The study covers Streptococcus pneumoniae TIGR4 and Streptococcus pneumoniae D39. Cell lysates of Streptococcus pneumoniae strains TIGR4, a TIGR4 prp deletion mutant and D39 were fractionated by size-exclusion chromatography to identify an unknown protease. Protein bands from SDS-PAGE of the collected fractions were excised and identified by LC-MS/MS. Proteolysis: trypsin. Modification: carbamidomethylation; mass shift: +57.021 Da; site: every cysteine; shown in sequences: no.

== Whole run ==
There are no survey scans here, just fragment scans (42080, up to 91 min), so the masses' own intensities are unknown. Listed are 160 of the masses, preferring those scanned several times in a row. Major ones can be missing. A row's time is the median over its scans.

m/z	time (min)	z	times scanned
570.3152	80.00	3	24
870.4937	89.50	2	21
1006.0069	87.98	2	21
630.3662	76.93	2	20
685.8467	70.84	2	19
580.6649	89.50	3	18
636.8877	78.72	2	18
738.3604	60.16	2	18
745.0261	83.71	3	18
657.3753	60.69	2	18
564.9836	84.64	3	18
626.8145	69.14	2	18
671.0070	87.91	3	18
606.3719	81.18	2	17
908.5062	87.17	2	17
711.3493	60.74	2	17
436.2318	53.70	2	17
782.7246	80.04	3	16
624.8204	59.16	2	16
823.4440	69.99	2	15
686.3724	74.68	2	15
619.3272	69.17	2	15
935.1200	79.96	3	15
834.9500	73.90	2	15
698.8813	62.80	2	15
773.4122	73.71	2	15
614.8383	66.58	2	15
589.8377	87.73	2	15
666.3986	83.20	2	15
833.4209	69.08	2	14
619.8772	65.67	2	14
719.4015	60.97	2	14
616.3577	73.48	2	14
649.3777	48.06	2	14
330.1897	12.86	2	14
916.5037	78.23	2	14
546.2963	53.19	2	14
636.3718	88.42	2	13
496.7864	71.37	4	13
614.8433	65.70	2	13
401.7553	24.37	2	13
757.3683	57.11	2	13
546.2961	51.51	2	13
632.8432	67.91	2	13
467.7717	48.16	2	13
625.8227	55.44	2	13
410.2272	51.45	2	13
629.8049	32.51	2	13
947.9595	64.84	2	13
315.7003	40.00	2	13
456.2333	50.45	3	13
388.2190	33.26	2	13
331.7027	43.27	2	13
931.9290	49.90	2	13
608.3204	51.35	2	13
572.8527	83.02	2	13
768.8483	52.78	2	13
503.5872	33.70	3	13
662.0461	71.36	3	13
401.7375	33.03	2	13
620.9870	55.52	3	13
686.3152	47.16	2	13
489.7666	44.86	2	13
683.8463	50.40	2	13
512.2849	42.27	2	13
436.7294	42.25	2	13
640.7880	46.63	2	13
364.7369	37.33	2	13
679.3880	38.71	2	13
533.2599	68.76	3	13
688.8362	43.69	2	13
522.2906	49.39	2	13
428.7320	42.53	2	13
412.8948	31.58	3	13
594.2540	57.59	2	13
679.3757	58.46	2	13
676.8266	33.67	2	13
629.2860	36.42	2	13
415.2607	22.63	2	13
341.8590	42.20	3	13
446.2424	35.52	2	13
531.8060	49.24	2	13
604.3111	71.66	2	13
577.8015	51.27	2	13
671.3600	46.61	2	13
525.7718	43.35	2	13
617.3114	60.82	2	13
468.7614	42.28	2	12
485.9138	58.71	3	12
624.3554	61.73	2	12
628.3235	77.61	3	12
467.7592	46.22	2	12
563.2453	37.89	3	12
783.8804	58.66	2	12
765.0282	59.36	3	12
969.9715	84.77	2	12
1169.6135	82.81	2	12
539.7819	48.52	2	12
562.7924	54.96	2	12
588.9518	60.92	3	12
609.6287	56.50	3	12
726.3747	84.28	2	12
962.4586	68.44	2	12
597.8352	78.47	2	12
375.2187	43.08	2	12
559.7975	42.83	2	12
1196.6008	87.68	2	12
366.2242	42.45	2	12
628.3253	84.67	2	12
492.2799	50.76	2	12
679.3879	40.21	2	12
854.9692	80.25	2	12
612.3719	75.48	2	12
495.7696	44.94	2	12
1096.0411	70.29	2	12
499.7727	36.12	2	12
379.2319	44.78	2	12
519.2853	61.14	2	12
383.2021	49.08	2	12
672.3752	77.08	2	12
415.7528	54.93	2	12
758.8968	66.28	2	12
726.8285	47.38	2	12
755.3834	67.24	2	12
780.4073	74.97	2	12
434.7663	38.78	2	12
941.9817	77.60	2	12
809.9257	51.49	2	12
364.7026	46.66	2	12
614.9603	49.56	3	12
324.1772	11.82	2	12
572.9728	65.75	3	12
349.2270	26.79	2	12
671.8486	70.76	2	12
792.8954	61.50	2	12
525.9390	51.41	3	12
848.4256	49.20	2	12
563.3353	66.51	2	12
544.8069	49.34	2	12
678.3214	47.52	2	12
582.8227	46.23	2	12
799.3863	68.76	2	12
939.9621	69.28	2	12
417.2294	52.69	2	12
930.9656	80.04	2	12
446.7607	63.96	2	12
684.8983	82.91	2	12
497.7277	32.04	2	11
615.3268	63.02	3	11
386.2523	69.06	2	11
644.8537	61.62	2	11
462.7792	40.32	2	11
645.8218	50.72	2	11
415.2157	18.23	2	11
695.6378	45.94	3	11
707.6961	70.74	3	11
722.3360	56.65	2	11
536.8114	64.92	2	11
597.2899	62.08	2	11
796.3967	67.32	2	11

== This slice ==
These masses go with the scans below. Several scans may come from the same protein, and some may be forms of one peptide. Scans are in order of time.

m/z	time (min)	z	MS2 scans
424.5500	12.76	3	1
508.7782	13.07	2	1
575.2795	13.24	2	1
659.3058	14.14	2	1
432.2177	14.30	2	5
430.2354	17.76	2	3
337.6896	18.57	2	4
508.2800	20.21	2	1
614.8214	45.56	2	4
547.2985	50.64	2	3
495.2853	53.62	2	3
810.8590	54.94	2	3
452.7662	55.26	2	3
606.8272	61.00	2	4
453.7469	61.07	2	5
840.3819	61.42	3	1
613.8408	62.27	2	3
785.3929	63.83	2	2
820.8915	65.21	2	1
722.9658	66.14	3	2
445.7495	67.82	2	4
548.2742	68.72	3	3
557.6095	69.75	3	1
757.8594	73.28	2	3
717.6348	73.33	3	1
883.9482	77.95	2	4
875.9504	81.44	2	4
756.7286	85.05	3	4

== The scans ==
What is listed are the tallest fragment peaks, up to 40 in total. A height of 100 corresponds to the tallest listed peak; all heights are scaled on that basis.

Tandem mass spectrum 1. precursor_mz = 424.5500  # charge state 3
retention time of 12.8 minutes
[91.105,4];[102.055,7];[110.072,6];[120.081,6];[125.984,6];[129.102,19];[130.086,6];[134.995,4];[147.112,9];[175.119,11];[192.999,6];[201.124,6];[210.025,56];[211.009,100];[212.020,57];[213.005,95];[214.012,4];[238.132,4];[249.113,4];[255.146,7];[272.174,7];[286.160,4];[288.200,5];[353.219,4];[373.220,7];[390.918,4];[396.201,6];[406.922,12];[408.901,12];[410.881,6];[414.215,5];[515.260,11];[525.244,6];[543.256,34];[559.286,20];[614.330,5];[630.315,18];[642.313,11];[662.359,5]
Peak labels: {"102.055": "a1", "175.119": "y1", "255.146": "y2-NH3", "272.174": "y2", "373.220": "y3", "396.201": "b3-H2O", "414.215": "b3", "515.260": "a4", "525.244": "b4-H2O", "543.256": "b4", "559.286": "y5", "614.330": "a5", "630.315": "y6", "642.313": "b5"}
Ranked matches:
* ERQEVAGETPR (very strong)
Protein: Glutamate--tRNA ligase (gltX, Q04IA3)

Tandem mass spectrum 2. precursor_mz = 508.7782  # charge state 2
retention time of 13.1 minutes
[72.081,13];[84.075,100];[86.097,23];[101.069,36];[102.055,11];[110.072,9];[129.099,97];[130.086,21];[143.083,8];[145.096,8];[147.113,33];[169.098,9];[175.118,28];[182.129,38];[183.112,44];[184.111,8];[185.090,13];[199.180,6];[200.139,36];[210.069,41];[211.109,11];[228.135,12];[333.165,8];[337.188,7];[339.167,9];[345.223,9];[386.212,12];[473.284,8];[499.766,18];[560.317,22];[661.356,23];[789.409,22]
Peak labels: {"72.081": "imm. V", "175.118": "y1", "200.139": "a2", "211.109": "b2-NH3", "228.135": "b2", "339.167": "b3-NH3", "345.223": "y3", "386.212": "y7-H2O++", "473.284": "y4", "499.766": "p-H2O++", "560.317": "y5", "661.356": "y6", "789.409": "y7"}
Ranked matches:
* QVQTSQAVR (very strong)
Protein: ATP-dependent helicase/nuclease subunit A (addA, Q04KF8)

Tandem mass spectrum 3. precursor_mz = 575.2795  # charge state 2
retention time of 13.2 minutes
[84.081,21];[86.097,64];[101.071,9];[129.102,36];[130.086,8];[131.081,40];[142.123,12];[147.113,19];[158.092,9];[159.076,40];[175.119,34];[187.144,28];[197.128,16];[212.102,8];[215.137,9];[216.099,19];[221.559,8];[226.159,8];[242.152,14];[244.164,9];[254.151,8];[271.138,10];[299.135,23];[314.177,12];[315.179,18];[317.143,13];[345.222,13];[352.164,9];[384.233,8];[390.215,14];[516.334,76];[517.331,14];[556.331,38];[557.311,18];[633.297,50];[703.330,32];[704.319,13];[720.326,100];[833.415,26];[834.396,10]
Peak labels: {"86.097": "imm. L/I", "101.071": "imm. Q", "131.081": "a2", "158.092": "y1-NH3", "159.076": "b2", "175.119": "y1", "187.144": "internal TL-CO", "197.128": "internal TL-H2O", "215.137": "internal TL", "216.099": "b3", "299.135": "b4-H2O", "317.143": "b4", "390.215": "y3", "633.297": "y6", "720.326": "y7", "833.415": "y8"}
Ranked matches:
* SAGTLSGGESQR (very strong)
Protein: UvrABC system protein A (uvrA, P63384)

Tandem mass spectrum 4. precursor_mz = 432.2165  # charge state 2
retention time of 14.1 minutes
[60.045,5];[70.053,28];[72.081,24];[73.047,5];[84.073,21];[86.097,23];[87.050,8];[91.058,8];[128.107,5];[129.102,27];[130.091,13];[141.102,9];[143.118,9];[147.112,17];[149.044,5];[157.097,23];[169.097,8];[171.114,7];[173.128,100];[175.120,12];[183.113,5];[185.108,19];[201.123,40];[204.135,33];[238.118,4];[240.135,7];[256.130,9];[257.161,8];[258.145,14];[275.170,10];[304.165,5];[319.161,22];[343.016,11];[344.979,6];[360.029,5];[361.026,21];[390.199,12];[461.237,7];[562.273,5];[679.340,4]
Peak labels: {"60.045": "a1", "129.102": "y1-H2O", "147.112": "y1", "157.097": "a2", "238.118": "b3-H2O", "256.130": "b3", "257.161": "y2-H2O", "258.145": "y2-NH3", "275.170": "y2", "390.199": "y3", "679.340": "y6"}
Ranked matches:
* SPAAFDQK (very strong)
Protein: Glutamate--tRNA ligase (gltX, Q04IA3)

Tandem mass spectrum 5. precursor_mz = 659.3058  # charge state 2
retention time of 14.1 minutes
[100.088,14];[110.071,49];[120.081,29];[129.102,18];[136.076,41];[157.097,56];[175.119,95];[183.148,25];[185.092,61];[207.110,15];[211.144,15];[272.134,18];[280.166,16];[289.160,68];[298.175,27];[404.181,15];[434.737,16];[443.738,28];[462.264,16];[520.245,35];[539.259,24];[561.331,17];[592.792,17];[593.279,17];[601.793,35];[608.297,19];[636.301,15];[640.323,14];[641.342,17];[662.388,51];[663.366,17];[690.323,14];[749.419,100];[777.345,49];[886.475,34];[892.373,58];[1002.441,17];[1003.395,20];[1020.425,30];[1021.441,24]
Peak labels: {"157.097": "a2", "175.119": "y1", "183.148": "internal PL-CO", "185.092": "b2", "211.144": "internal PL", "272.134": "y2-NH3", "280.166": "b3-H2O", "289.160": "y2", "298.175": "b3", "404.181": "y3", "690.323": "y6", "777.345": "y7", "892.373": "y8", "1003.395": "y9-NH3", "1020.425": "y9"}
Ranked matches:
* SPLQDSSQADNR (very strong)
Protein: ATP-dependent helicase/nuclease subunit A (addA, Q04KF8)

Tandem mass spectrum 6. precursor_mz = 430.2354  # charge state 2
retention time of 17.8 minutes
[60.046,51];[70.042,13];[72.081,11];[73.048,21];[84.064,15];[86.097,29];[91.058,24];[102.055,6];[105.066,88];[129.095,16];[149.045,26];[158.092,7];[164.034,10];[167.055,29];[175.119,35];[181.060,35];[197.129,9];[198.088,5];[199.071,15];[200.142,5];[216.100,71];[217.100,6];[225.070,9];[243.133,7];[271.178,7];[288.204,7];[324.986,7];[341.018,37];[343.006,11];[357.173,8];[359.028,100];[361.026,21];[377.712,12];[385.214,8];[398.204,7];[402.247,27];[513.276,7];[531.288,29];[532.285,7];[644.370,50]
Peak labels: {"86.097": "imm. L/I", "102.055": "imm. E", "158.092": "y1-NH3", "175.119": "y1", "198.088": "b2-H2O", "199.071": "b2-NH3", "216.100": "b2", "271.178": "y2-NH3", "288.204": "y2", "377.712": "y6-H2O++", "385.214": "y3-NH3", "402.247": "y3", "513.276": "y4-H2O", "531.288": "y4", "644.370": "y5"}
Ranked matches:
* SQLENLR (very strong)
Protein: Glutamate--tRNA ligase (gltX, Q04IA3)

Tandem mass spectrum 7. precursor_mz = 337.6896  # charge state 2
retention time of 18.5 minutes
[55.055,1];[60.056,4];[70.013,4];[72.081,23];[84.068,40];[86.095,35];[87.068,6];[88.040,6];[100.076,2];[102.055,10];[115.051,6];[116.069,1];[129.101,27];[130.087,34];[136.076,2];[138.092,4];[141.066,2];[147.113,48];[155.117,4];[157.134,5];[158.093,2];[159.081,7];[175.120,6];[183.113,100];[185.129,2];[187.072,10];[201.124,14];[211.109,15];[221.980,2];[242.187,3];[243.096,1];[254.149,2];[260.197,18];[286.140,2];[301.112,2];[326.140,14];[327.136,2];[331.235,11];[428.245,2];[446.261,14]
Peak labels: no ion series assigned
Ranked matches: no confident match

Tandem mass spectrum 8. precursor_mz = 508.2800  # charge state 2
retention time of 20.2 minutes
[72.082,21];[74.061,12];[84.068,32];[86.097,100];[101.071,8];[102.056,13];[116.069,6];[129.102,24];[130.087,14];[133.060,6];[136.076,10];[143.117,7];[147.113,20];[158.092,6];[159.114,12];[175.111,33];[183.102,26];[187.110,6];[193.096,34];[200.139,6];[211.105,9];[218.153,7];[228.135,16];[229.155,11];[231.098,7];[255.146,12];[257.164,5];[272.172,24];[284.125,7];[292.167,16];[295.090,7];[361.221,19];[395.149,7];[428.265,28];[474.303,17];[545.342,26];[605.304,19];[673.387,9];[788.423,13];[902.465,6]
Peak labels: {"72.082": "imm. V", "86.097": "imm. L/I", "101.071": "imm. Q", "158.092": "y1-NH3", "200.139": "a2", "211.105": "b2-NH3", "228.135": "b2", "257.164": "y2-NH3", "361.221": "y3", "474.303": "y4", "545.342": "y5", "673.387": "y6", "788.423": "y7", "902.465": "y8"}
Ranked matches:
* LNDQALSVR (very strong)
Protein: UvrABC system protein A (uvrA, P63384)

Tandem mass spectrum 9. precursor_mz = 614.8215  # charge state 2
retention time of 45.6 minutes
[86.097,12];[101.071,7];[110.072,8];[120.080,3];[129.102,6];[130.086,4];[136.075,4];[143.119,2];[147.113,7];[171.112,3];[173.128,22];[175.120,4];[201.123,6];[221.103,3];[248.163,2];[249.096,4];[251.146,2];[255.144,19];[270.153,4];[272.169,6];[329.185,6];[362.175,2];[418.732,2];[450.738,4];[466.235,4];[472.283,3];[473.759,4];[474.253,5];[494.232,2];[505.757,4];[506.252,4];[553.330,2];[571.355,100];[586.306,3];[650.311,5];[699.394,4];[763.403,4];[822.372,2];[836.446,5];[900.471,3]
Peak labels: {"86.097": "imm. L/I", "101.071": "imm. Q", "110.072": "imm. H", "129.102": "y1-H2O", "130.086": "y1-NH3", "147.113": "y1", "173.128": "a2", "201.123": "b2", "329.185": "b3", "450.738": "y7++", "466.235": "b4", "505.757": "y8-H2O++", "506.252": "y8-NH3++", "650.311": "y5", "763.403": "y6", "900.471": "y7"}
Ranked matches:
* SIQHIENM[+15.9949]LK (very strong)
Protein: Glutamate--tRNA ligase (gltX, Q04IA3)

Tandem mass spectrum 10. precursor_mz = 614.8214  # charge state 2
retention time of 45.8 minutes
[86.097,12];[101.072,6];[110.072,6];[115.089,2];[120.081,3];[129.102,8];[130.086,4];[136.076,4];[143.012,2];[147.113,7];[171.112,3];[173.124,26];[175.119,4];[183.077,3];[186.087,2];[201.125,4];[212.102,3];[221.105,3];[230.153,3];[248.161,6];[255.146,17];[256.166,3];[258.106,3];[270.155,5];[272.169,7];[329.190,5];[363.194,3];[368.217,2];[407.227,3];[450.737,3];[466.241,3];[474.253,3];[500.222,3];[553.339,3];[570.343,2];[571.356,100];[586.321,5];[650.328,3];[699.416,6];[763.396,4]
Same precursor as scan 9 and at about the same time. Recurring here: scan 9's b2, b4, y1, y6 and y7++.
Peak labels: {"86.097": "imm. L/I", "101.072": "imm. Q", "110.072": "imm. H", "129.102": "y1-H2O", "130.086": "y1-NH3", "147.113": "y1", "201.125": "b2", "407.227": "y3", "450.737": "y7++", "466.241": "b4", "586.321": "y5-CH4SO", "650.328": "y5", "763.396": "y6"}
Ranked matches:
* SIQHIENM[+15.9949]LK (very strong)
Protein: Glutamate--tRNA ligase (gltX, Q04IA3)

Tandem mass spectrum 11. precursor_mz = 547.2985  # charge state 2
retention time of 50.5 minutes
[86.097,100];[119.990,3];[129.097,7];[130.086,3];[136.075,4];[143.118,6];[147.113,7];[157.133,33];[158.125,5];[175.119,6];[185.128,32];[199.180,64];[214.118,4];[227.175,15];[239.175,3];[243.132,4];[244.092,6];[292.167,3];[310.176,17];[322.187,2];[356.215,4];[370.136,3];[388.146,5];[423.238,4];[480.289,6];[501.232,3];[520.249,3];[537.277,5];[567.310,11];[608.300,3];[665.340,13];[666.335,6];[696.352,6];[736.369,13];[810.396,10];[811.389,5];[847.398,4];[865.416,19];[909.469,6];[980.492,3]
Peak labels: {"86.097": "imm. L/I", "130.086": "y1-NH3", "136.075": "imm. Y", "147.113": "y1", "157.133": "a2", "185.128": "b2", "214.118": "internal VN", "244.092": "internal NE", "292.167": "y2-H2O", "310.176": "y2", "388.146": "internal NESG", "480.289": "y4", "567.310": "y5", "696.352": "y6", "810.396": "y7", "909.469": "y8", "980.492": "y9"}
Ranked matches:
* LAVNESGIYK (very strong)
Protein: Glutamate--tRNA ligase (gltX, Q04IA3)
Further peaks fit a co-eluting peptide: LIEAGANTFR/2 at m/z 546.30, with y1 175.119, b2 227.175, y2 322.187, b3 356.215, y3 423.238, y4 537.277, y6 665.340, y7 736.369, y8 865.416

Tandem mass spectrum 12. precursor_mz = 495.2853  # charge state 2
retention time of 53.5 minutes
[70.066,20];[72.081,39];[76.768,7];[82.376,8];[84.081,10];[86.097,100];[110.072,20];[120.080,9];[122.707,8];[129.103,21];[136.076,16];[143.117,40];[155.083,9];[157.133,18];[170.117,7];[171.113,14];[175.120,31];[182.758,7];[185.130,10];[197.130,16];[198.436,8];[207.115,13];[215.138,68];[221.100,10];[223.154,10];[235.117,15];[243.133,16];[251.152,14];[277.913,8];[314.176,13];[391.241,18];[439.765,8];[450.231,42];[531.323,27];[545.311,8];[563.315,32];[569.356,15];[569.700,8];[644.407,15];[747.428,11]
Peak labels: {"86.097": "imm. L/I", "157.133": "internal IA-CO", "175.120": "y1", "185.130": "internal IA", "215.138": "a2", "243.133": "b2", "314.176": "b3", "450.231": "y4", "545.311": "y5-H2O", "563.315": "y5", "747.428": "y7"}
Ranked matches:
* EIALLTSSR (very strong)
Protein: ATP-dependent helicase/nuclease subunit A (addA, Q04KF8)

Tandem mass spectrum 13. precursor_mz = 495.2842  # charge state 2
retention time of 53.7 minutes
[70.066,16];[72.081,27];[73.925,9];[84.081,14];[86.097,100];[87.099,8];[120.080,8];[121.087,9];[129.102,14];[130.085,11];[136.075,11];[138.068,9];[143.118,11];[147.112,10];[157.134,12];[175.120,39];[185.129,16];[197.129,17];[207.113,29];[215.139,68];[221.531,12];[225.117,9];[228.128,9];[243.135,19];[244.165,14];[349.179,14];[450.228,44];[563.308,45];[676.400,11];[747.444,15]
The same precursor as scan 12 and at about the same time. Recurring here: that scan's b2, y1, y4, y5 and y7.
Peak labels: {"86.097": "imm. L/I", "87.099": "imm. L/I isotope", "157.134": "internal IA-CO", "175.120": "y1", "185.129": "internal IA", "215.139": "a2", "243.135": "b2", "349.179": "y3", "450.228": "y4", "563.308": "y5", "676.400": "y6", "747.444": "y7"}
Ranked matches:
* EIALLTSSR (very strong)
Protein: ATP-dependent helicase/nuclease subunit A (addA, Q04KF8)

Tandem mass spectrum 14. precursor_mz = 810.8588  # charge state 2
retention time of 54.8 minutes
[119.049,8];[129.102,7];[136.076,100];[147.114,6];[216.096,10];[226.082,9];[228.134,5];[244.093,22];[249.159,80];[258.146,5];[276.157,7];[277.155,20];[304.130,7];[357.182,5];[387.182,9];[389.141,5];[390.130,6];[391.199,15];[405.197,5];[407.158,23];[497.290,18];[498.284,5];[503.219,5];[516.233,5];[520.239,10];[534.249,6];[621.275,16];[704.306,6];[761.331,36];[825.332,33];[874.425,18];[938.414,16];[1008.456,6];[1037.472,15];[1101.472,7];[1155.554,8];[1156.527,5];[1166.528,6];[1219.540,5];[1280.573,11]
Peak labels: {"129.102": "y1-H2O", "136.076": "imm. Y", "147.114": "y1", "216.096": "internal NE-CO", "226.082": "internal NE-H2O", "228.134": "internal IN", "244.093": "internal NE", "249.159": "a2", "258.146": "y2-H2O", "276.157": "y2", "277.155": "b2", "387.182": "y3-H2O", "391.199": "b3", "405.197": "y3", "407.158": "internal NEY", "503.219": "b4-NH3", "516.233": "y4-H2O", "520.239": "b4", "534.249": "y4", "621.275": "y5", "761.331": "y7-CH4SO", "825.332": "y7", "938.414": "y8", "1101.472": "y9", "1166.528": "y10-CH4SO", "1280.573": "y11-CH4SO"}
Ranked matches:
* YINEYLGM[+15.9949]SEEEK (very strong)
Protein: Glutamate--tRNA ligase (gltX, Q04IA3)

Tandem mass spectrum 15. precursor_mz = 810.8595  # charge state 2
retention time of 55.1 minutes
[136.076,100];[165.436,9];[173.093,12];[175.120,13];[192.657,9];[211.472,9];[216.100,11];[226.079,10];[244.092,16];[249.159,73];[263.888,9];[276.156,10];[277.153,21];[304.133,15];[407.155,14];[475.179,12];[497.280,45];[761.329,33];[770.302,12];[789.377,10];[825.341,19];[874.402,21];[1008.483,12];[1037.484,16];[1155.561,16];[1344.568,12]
The same precursor as scan 14 and at about the same time. Recurring here: scan 14's b2, y2 and y7.
Peak labels: {"136.076": "imm. Y", "216.100": "internal NE-CO", "244.092": "internal NE", "249.159": "a2", "276.156": "y2", "277.153": "b2", "407.155": "internal NEY", "761.329": "y7-CH4SO", "825.341": "y7", "1037.484": "y9-CH4SO", "1344.568": "y11"}
Ranked matches:
* YINEYLGM[+15.9949]SEEEK (strong)
Protein: Glutamate--tRNA ligase (gltX, Q04IA3)

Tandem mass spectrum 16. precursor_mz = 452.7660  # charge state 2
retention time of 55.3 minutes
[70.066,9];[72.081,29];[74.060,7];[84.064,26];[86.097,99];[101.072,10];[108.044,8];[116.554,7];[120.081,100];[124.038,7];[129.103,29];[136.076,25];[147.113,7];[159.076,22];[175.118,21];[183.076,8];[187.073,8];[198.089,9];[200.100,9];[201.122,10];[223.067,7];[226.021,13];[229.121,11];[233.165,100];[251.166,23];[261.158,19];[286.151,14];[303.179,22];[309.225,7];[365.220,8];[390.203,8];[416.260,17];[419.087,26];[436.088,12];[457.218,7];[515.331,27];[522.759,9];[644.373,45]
Peak labels: {"72.081": "imm. V", "86.097": "imm. L/I", "120.081": "imm. F", "175.118": "y1", "201.122": "internal EV-CO", "229.121": "internal EV", "233.165": "a2", "261.158": "b2", "286.151": "y3-NH3", "303.179": "y3", "390.203": "b3", "416.260": "y4", "515.331": "y5", "644.373": "y6"}
Ranked matches:
* FIEVIGAR (very strong)
Protein: UvrABC system protein A (uvrA, P63384)

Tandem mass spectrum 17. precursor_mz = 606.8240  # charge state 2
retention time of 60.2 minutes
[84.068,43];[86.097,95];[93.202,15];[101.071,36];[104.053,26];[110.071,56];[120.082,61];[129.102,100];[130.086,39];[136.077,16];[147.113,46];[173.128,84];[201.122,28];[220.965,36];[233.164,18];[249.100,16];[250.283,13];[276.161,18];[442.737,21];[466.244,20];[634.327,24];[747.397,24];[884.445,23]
Relative to scan 10, the neutral mass is about 15.99 Da lighter. The peaks in common include that scan's b2, b4 and y1. Moved by the same mass, divided by the ion's charge: scan 10's y5 to 634.327, y6 to 747.397, y7++ to 442.737.
Peak labels: {"86.097": "imm. L/I", "101.071": "imm. Q", "104.053": "imm. M", "110.071": "imm. H", "129.102": "y1-H2O", "130.086": "y1-NH3", "147.113": "y1", "173.128": "a2", "201.122": "b2", "442.737": "y7++", "466.244": "b4", "634.327": "y5", "747.397": "y6"}
Ranked matches:
* SIQHIENMLK (very strong)
Protein: Glutamate--tRNA ligase (gltX, Q04IA3)

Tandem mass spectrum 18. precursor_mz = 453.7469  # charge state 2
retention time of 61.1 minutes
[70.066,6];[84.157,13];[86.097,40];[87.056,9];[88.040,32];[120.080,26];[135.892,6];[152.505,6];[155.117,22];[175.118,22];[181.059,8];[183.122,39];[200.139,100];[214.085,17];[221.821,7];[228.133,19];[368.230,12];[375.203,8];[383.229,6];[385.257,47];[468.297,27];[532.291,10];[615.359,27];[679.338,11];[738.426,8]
Peak labels: {"70.066": "imm. P", "86.097": "imm. L/I", "87.056": "a1", "120.080": "imm. F", "175.118": "y1", "200.139": "a2", "228.133": "b2", "368.230": "y3-NH3", "375.203": "b3", "385.257": "y3", "532.291": "y4", "615.359": "y5-CH4SO"}
Ranked matches:
* NLFM[+15.9949]PIR (very strong)
Protein: Glutamate--tRNA ligase (gltX, Q04IA3)

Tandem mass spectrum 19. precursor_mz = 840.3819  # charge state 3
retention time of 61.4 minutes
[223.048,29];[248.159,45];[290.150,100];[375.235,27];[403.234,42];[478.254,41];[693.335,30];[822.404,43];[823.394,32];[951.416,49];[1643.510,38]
Peak labels: {"248.159": "y2", "290.150": "b3", "375.235": "a4", "403.234": "b4", "478.254": "y4", "693.335": "y6", "951.416": "y8"}
Ranked matches:
* AAFLLYDKDDTGEEEESQTETK (strong)
Protein: ATP-dependent helicase/nuclease subunit A (addA, Q04KF8)

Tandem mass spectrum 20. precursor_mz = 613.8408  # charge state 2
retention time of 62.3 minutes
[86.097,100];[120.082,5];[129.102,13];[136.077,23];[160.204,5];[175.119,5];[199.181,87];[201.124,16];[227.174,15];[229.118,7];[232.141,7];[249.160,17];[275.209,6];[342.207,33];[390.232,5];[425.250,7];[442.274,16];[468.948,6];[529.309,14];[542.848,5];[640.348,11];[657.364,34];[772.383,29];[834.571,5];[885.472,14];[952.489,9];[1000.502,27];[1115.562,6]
Peak labels: {"86.097": "imm. L/I", "175.119": "y1", "199.181": "a2", "201.124": "internal ID-CO", "227.174": "b2", "229.118": "internal ID", "232.141": "y2", "342.207": "b3", "425.250": "y4-NH3", "442.274": "y4", "529.309": "y5", "640.348": "y6-NH3", "657.364": "y6", "772.383": "y7", "885.472": "y8", "1000.502": "y9"}
Ranked matches:
* LIDIDQSPIGR (very strong)
Protein: UvrABC system protein A (uvrA, P63384)

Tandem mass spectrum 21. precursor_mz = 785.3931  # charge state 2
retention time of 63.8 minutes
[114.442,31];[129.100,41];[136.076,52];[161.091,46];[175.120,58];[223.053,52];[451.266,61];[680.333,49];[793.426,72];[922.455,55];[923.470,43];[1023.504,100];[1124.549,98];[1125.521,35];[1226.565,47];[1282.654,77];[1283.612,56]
Peak labels: {"136.076": "imm. Y", "161.091": "a2", "175.120": "y1", "451.266": "y3", "680.333": "y5", "793.426": "y6", "922.455": "y7", "1023.504": "y8", "1124.549": "y9"}
Ranked matches:
* STVGTTTEINDYLR (very strong)
Protein: UvrABC system protein A (uvrA, P63384)

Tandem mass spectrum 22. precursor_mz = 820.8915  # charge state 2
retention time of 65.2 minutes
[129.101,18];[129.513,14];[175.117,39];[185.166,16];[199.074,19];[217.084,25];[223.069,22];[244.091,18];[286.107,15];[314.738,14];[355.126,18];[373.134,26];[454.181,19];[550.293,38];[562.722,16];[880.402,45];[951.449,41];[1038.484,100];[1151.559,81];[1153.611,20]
Peak labels: {"175.117": "y1", "244.091": "b3-H2O", "373.134": "b4-H2O", "550.293": "y4", "880.402": "y7", "951.449": "y8", "1038.484": "y9", "1151.559": "y10"}
Ranked matches:
* SSSEVLSATNDVFER (strong)
Protein: ATP-dependent helicase/nuclease subunit A (addA, Q04KF8)

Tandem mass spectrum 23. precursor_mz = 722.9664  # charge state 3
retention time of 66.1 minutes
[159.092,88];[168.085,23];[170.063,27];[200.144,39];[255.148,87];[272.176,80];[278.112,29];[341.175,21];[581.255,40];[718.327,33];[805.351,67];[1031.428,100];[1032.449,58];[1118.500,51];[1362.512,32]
Peak labels: {"159.092": "imm. W", "272.176": "a2", "278.112": "internal NY", "718.327": "y5", "805.351": "y6", "1118.500": "y9", "1362.512": "b11"}
Ranked matches:
* WLGM[+15.9949]DWDESPESHENYR (weak)
Protein: Glutamate--tRNA ligase (gltX, Q04IA3), if the peptide is right

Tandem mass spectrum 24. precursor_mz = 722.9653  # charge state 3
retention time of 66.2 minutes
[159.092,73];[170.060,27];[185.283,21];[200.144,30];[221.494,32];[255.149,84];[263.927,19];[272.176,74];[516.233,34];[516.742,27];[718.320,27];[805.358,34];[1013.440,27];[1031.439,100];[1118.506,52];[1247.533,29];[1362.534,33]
Peak labels: {"159.092": "imm. W", "272.176": "a2", "516.233": "y8++", "718.320": "y5", "805.358": "y6", "1013.440": "y8-H2O", "1031.439": "y8", "1118.506": "y9", "1247.533": "y10", "1362.534": "b11"}
Ranked matches:
* WLGM[+15.9949]DWDESPESHENYR (strong)
Protein: Glutamate--tRNA ligase (gltX, Q04IA3)

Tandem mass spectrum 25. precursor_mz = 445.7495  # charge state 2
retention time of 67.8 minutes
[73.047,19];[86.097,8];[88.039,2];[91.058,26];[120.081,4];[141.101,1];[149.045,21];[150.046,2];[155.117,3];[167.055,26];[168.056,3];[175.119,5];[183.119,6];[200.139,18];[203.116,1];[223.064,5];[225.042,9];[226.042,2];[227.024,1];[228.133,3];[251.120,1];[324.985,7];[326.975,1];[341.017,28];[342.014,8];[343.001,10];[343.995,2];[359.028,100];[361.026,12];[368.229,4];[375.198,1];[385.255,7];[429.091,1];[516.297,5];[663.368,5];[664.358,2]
Relative to scan 18, this peptide measures about 15.99 Da lighter. Recurring here: that scan's b2, b3, y1 and y3. Moved by the same mass: scan 18's y4 to 516.297.
Peak labels: {"86.097": "imm. L/I", "120.081": "imm. F", "175.119": "y1", "200.139": "a2", "228.133": "b2", "368.229": "y3-NH3", "375.198": "b3", "385.255": "y3", "516.297": "y4", "663.368": "y5"}
Ranked matches:
* NLFMPIR (very strong)
Protein: Glutamate--tRNA ligase (gltX, Q04IA3)

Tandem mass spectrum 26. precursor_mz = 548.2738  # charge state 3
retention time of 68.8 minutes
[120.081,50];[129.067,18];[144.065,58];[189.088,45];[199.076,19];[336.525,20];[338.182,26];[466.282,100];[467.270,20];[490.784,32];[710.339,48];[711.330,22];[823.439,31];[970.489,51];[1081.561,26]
Peak labels: {"120.081": "imm. F", "189.088": "a2", "466.282": "y3", "710.339": "y5", "823.439": "y6", "970.489": "y7"}
Ranked matches:
* DTNTLQFIEDYRK (strong)
Protein: Glutamate--tRNA ligase (gltX, Q04IA3)

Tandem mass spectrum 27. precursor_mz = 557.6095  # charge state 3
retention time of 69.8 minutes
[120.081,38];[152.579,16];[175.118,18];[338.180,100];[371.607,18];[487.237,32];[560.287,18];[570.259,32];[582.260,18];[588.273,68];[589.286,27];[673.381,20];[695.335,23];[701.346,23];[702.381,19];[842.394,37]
Peak labels: {"120.081": "imm. F", "175.118": "y1", "338.180": "y2", "570.259": "b5-H2O", "582.260": "y4", "588.273": "b5", "695.335": "y5", "701.346": "b6", "842.394": "y6"}
Ranked matches:
* RDTNTLQFIEDYR (very strong)
Protein: Glutamate--tRNA ligase (gltX, Q04IA3)

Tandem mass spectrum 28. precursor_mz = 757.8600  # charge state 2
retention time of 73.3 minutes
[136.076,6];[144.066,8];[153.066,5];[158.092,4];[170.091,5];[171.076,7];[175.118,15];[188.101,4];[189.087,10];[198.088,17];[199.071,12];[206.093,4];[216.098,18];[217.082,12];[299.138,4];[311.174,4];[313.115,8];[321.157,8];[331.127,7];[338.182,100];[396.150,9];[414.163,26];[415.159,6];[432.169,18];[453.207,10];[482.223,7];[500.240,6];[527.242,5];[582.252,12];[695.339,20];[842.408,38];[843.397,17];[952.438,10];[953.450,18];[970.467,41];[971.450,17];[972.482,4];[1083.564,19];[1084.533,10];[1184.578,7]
Against scan 26, this peptide measures about 128.09 Da lighter. Shifted by that mass: that scan's y3 to 338.182 (y2 here), y5 to 582.252 (y4 here), y6 to 695.339 (y5 here), y7 to 842.408 (y6 here).
Peak labels: {"136.076": "imm. Y", "158.092": "y1-NH3", "175.118": "y1", "188.101": "internal TN-CO", "189.087": "a2", "198.088": "internal TN-H2O", "199.071": "b2-H2O", "216.098": "internal TN", "217.082": "b2", "313.115": "b3-H2O", "321.157": "y2-NH3", "331.127": "b3", "338.182": "y2", "414.163": "b4-H2O", "432.169": "b4", "453.207": "y3", "527.242": "b5-H2O", "582.252": "y4", "695.339": "y5", "842.408": "y6", "952.438": "y7-H2O", "953.450": "y7-NH3", "970.467": "y7", "1083.564": "y8", "1184.578": "y9"}
Ranked matches:
* DTNTLQFIEDYR (very strong)
Protein: Glutamate--tRNA ligase (gltX, Q04IA3)

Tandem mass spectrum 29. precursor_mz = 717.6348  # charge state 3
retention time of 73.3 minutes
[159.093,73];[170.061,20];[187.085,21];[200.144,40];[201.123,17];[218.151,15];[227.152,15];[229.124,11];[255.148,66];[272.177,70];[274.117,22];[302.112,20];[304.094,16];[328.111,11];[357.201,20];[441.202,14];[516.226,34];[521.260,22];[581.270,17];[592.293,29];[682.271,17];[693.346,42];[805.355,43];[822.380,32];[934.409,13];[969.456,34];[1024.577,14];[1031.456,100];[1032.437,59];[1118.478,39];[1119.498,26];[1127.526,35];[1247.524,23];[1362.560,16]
Relative to scan 24, this peptide measures about 15.99 Da lighter. Shared peaks include scan 24's y6, y8, y8++ and y10.
Peak labels: {"159.093": "imm. W", "272.177": "a2", "274.117": "internal DW-CO", "302.112": "internal DW", "304.094": "internal GMD", "516.226": "y8++", "581.270": "y4", "805.355": "y6", "934.409": "y7", "1031.456": "y8", "1118.478": "y9", "1247.524": "y10", "1362.560": "y11"}
Ranked matches:
* WLGMDWDESPESHENYR (strong)
Protein: Glutamate--tRNA ligase (gltX, Q04IA3)
Further peaks fit a co-eluting peptide: KVEKPDDLVSAFETASSEAK/3 at m/z 717.70, with y2 218.151, y6 592.293, y7 693.346, y8 822.380, y9 969.456, y11 1127.526

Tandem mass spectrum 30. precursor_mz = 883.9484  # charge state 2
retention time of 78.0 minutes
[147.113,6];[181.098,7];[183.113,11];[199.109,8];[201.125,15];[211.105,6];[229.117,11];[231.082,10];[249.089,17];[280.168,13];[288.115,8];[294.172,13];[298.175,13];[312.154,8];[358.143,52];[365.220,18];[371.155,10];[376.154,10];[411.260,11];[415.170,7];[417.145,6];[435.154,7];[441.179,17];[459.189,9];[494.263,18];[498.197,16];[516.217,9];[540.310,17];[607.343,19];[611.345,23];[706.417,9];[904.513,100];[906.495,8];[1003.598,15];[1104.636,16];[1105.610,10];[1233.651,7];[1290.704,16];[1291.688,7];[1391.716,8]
Peak labels: {"147.113": "y1", "181.098": "internal PT-H2O", "199.109": "internal PT", "201.125": "a2", "211.105": "b2-H2O", "229.117": "b2", "249.089": "internal M[+15.9949]T", "280.168": "internal TVP-H2O", "298.175": "internal TVP", "312.154": "b3-CH4SO", "358.143": "b3-H2O", "365.220": "y3", "376.154": "b3", "411.260": "internal PTVL", "435.154": "internal M[+15.9949]TGE", "459.189": "b4-H2O", "494.263": "y4", "516.217": "b5-H2O", "607.343": "y5", "706.417": "y6", "904.513": "y8", "1003.598": "y9", "1104.636": "y10", "1233.651": "y11", "1290.704": "y12", "1391.716": "y13"}
Ranked matches:
* EVM[+15.9949]TGETVPTVLEAFK (very strong)
Protein: Glutamate--tRNA ligase (gltX, Q04IA3)

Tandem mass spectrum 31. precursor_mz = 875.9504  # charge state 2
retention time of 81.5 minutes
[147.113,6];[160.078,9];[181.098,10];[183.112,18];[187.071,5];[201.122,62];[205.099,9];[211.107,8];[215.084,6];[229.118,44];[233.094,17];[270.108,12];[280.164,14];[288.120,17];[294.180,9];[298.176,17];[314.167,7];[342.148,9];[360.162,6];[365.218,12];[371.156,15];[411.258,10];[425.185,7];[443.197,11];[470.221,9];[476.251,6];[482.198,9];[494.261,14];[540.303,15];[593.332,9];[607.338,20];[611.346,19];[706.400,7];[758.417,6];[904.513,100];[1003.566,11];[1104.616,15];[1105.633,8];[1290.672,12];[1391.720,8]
Compared with scan 30, the neutral mass is about 16.00 Da lighter. Shared peaks include that scan's y1, y3, y4, y5, y6, y8, y10 and y13. Shifted by that mass: that scan's b3 to 360.162.
Peak labels: {"147.113": "y1", "187.071": "internal GE", "201.122": "a2", "205.099": "internal MT-CO", "211.107": "b2-H2O", "215.084": "internal MT-H2O", "229.118": "b2", "233.094": "internal MT", "270.108": "internal TGE-H2O", "280.164": "internal TVP-H2O", "288.120": "internal TGE", "294.180": "y2", "298.176": "internal TVP", "342.148": "b3-H2O", "360.162": "b3", "365.218": "y3", "411.258": "internal PTVL", "443.197": "b4-H2O", "476.251": "y4-H2O", "494.261": "y4", "540.303": "internal PTVLE", "607.338": "y5", "706.400": "y6", "904.513": "y8", "1003.566": "y9", "1104.616": "y10", "1290.672": "y12", "1391.720": "y13"}
Ranked matches:
* EVMTGETVPTVLEAFK (very strong)
Protein: Glutamate--tRNA ligase (gltX, Q04IA3)

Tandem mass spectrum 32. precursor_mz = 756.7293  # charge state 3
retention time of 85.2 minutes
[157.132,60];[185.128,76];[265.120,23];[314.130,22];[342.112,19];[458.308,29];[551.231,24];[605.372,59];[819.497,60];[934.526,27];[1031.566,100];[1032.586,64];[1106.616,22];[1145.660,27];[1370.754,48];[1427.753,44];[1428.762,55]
Peak labels: {"157.132": "a2", "185.128": "b2", "314.130": "internal PDT", "458.308": "y4", "605.372": "y5", "819.497": "y7", "934.526": "y8", "1031.566": "y9", "1370.754": "y12", "1427.753": "y13", "1428.762": "y13 isotope"}
Ranked matches:
* IAVSGEM[+15.9949]HGPELPDTIFLLGR (strong)
Protein: Glutamate--tRNA ligase (gltX, Q04IA3)

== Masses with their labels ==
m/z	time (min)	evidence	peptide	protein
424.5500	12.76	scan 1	ERQEVAGETPR	gltX
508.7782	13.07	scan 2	QVQTSQAVR	addA
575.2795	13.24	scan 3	SAGTLSGGESQR	uvrA
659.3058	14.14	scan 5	SPLQDSSQADNR	addA
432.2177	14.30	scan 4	SPAAFDQK	gltX
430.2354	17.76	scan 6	SQLENLR	gltX
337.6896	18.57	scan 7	no label	-
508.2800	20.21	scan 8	LNDQALSVR	uvrA
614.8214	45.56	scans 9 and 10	SIQHIENM[+15.9949]LK	gltX
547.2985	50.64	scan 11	LAVNESGIYK	gltX
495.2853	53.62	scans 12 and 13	EIALLTSSR	addA
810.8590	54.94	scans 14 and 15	YINEYLGM[+15.9949]SEEEK	gltX
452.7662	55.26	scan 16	FIEVIGAR	uvrA
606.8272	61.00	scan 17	SIQHIENMLK	gltX
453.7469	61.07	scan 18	NLFM[+15.9949]PIR	gltX
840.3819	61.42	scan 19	AAFLLYDKDDTGEEEESQTETK	addA
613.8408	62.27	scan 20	LIDIDQSPIGR	uvrA
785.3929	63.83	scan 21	STVGTTTEINDYLR	uvrA
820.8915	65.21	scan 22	SSSEVLSATNDVFER	addA
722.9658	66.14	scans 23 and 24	WLGM[+15.9949]DWDESPESHENYR	gltX
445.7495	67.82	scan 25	NLFMPIR	gltX
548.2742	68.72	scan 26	DTNTLQFIEDYRK	gltX
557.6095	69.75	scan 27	RDTNTLQFIEDYR	gltX
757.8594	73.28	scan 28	DTNTLQFIEDYR	gltX
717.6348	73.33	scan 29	WLGMDWDESPESHENYR	gltX
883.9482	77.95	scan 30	EVM[+15.9949]TGETVPTVLEAFK	gltX
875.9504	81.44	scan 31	EVMTGETVPTVLEAFK	gltX
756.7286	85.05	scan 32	IAVSGEM[+15.9949]HGPELPDTIFLLGR	gltX

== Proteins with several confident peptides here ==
- Scans 1, 4, 6, 9, 10, 11, 14, 15, 17, 18, 24, 25, 26, 27, 28, 29, 30, 31 and 32: 13 peptides of Glutamate--tRNA ligase (gltX, Q04IA3). These scans cover residues 58-81, 117-140, 158-167, 259-272, 315-322, 395-410, 443-470 and 473-482 of its 486 residues. Scan 23 may belong here too.
- Scans 2, 5, 12, 13, 19 and 22: 5 peptides of ATP-dependent helicase/nuclease subunit A (addA, Q04KF8). These scans cover residues 487-501, 533-554, 579-587, 969-980 and 1089-1097 of its 1216 residues.
- Scans 3, 8, 16, 20 and 21: 5 peptides of UvrABC system protein A (uvrA, P63384). These scans cover residues 97-110, 413-421, 485-496, 613-620 and 685-695 of its 943 residues.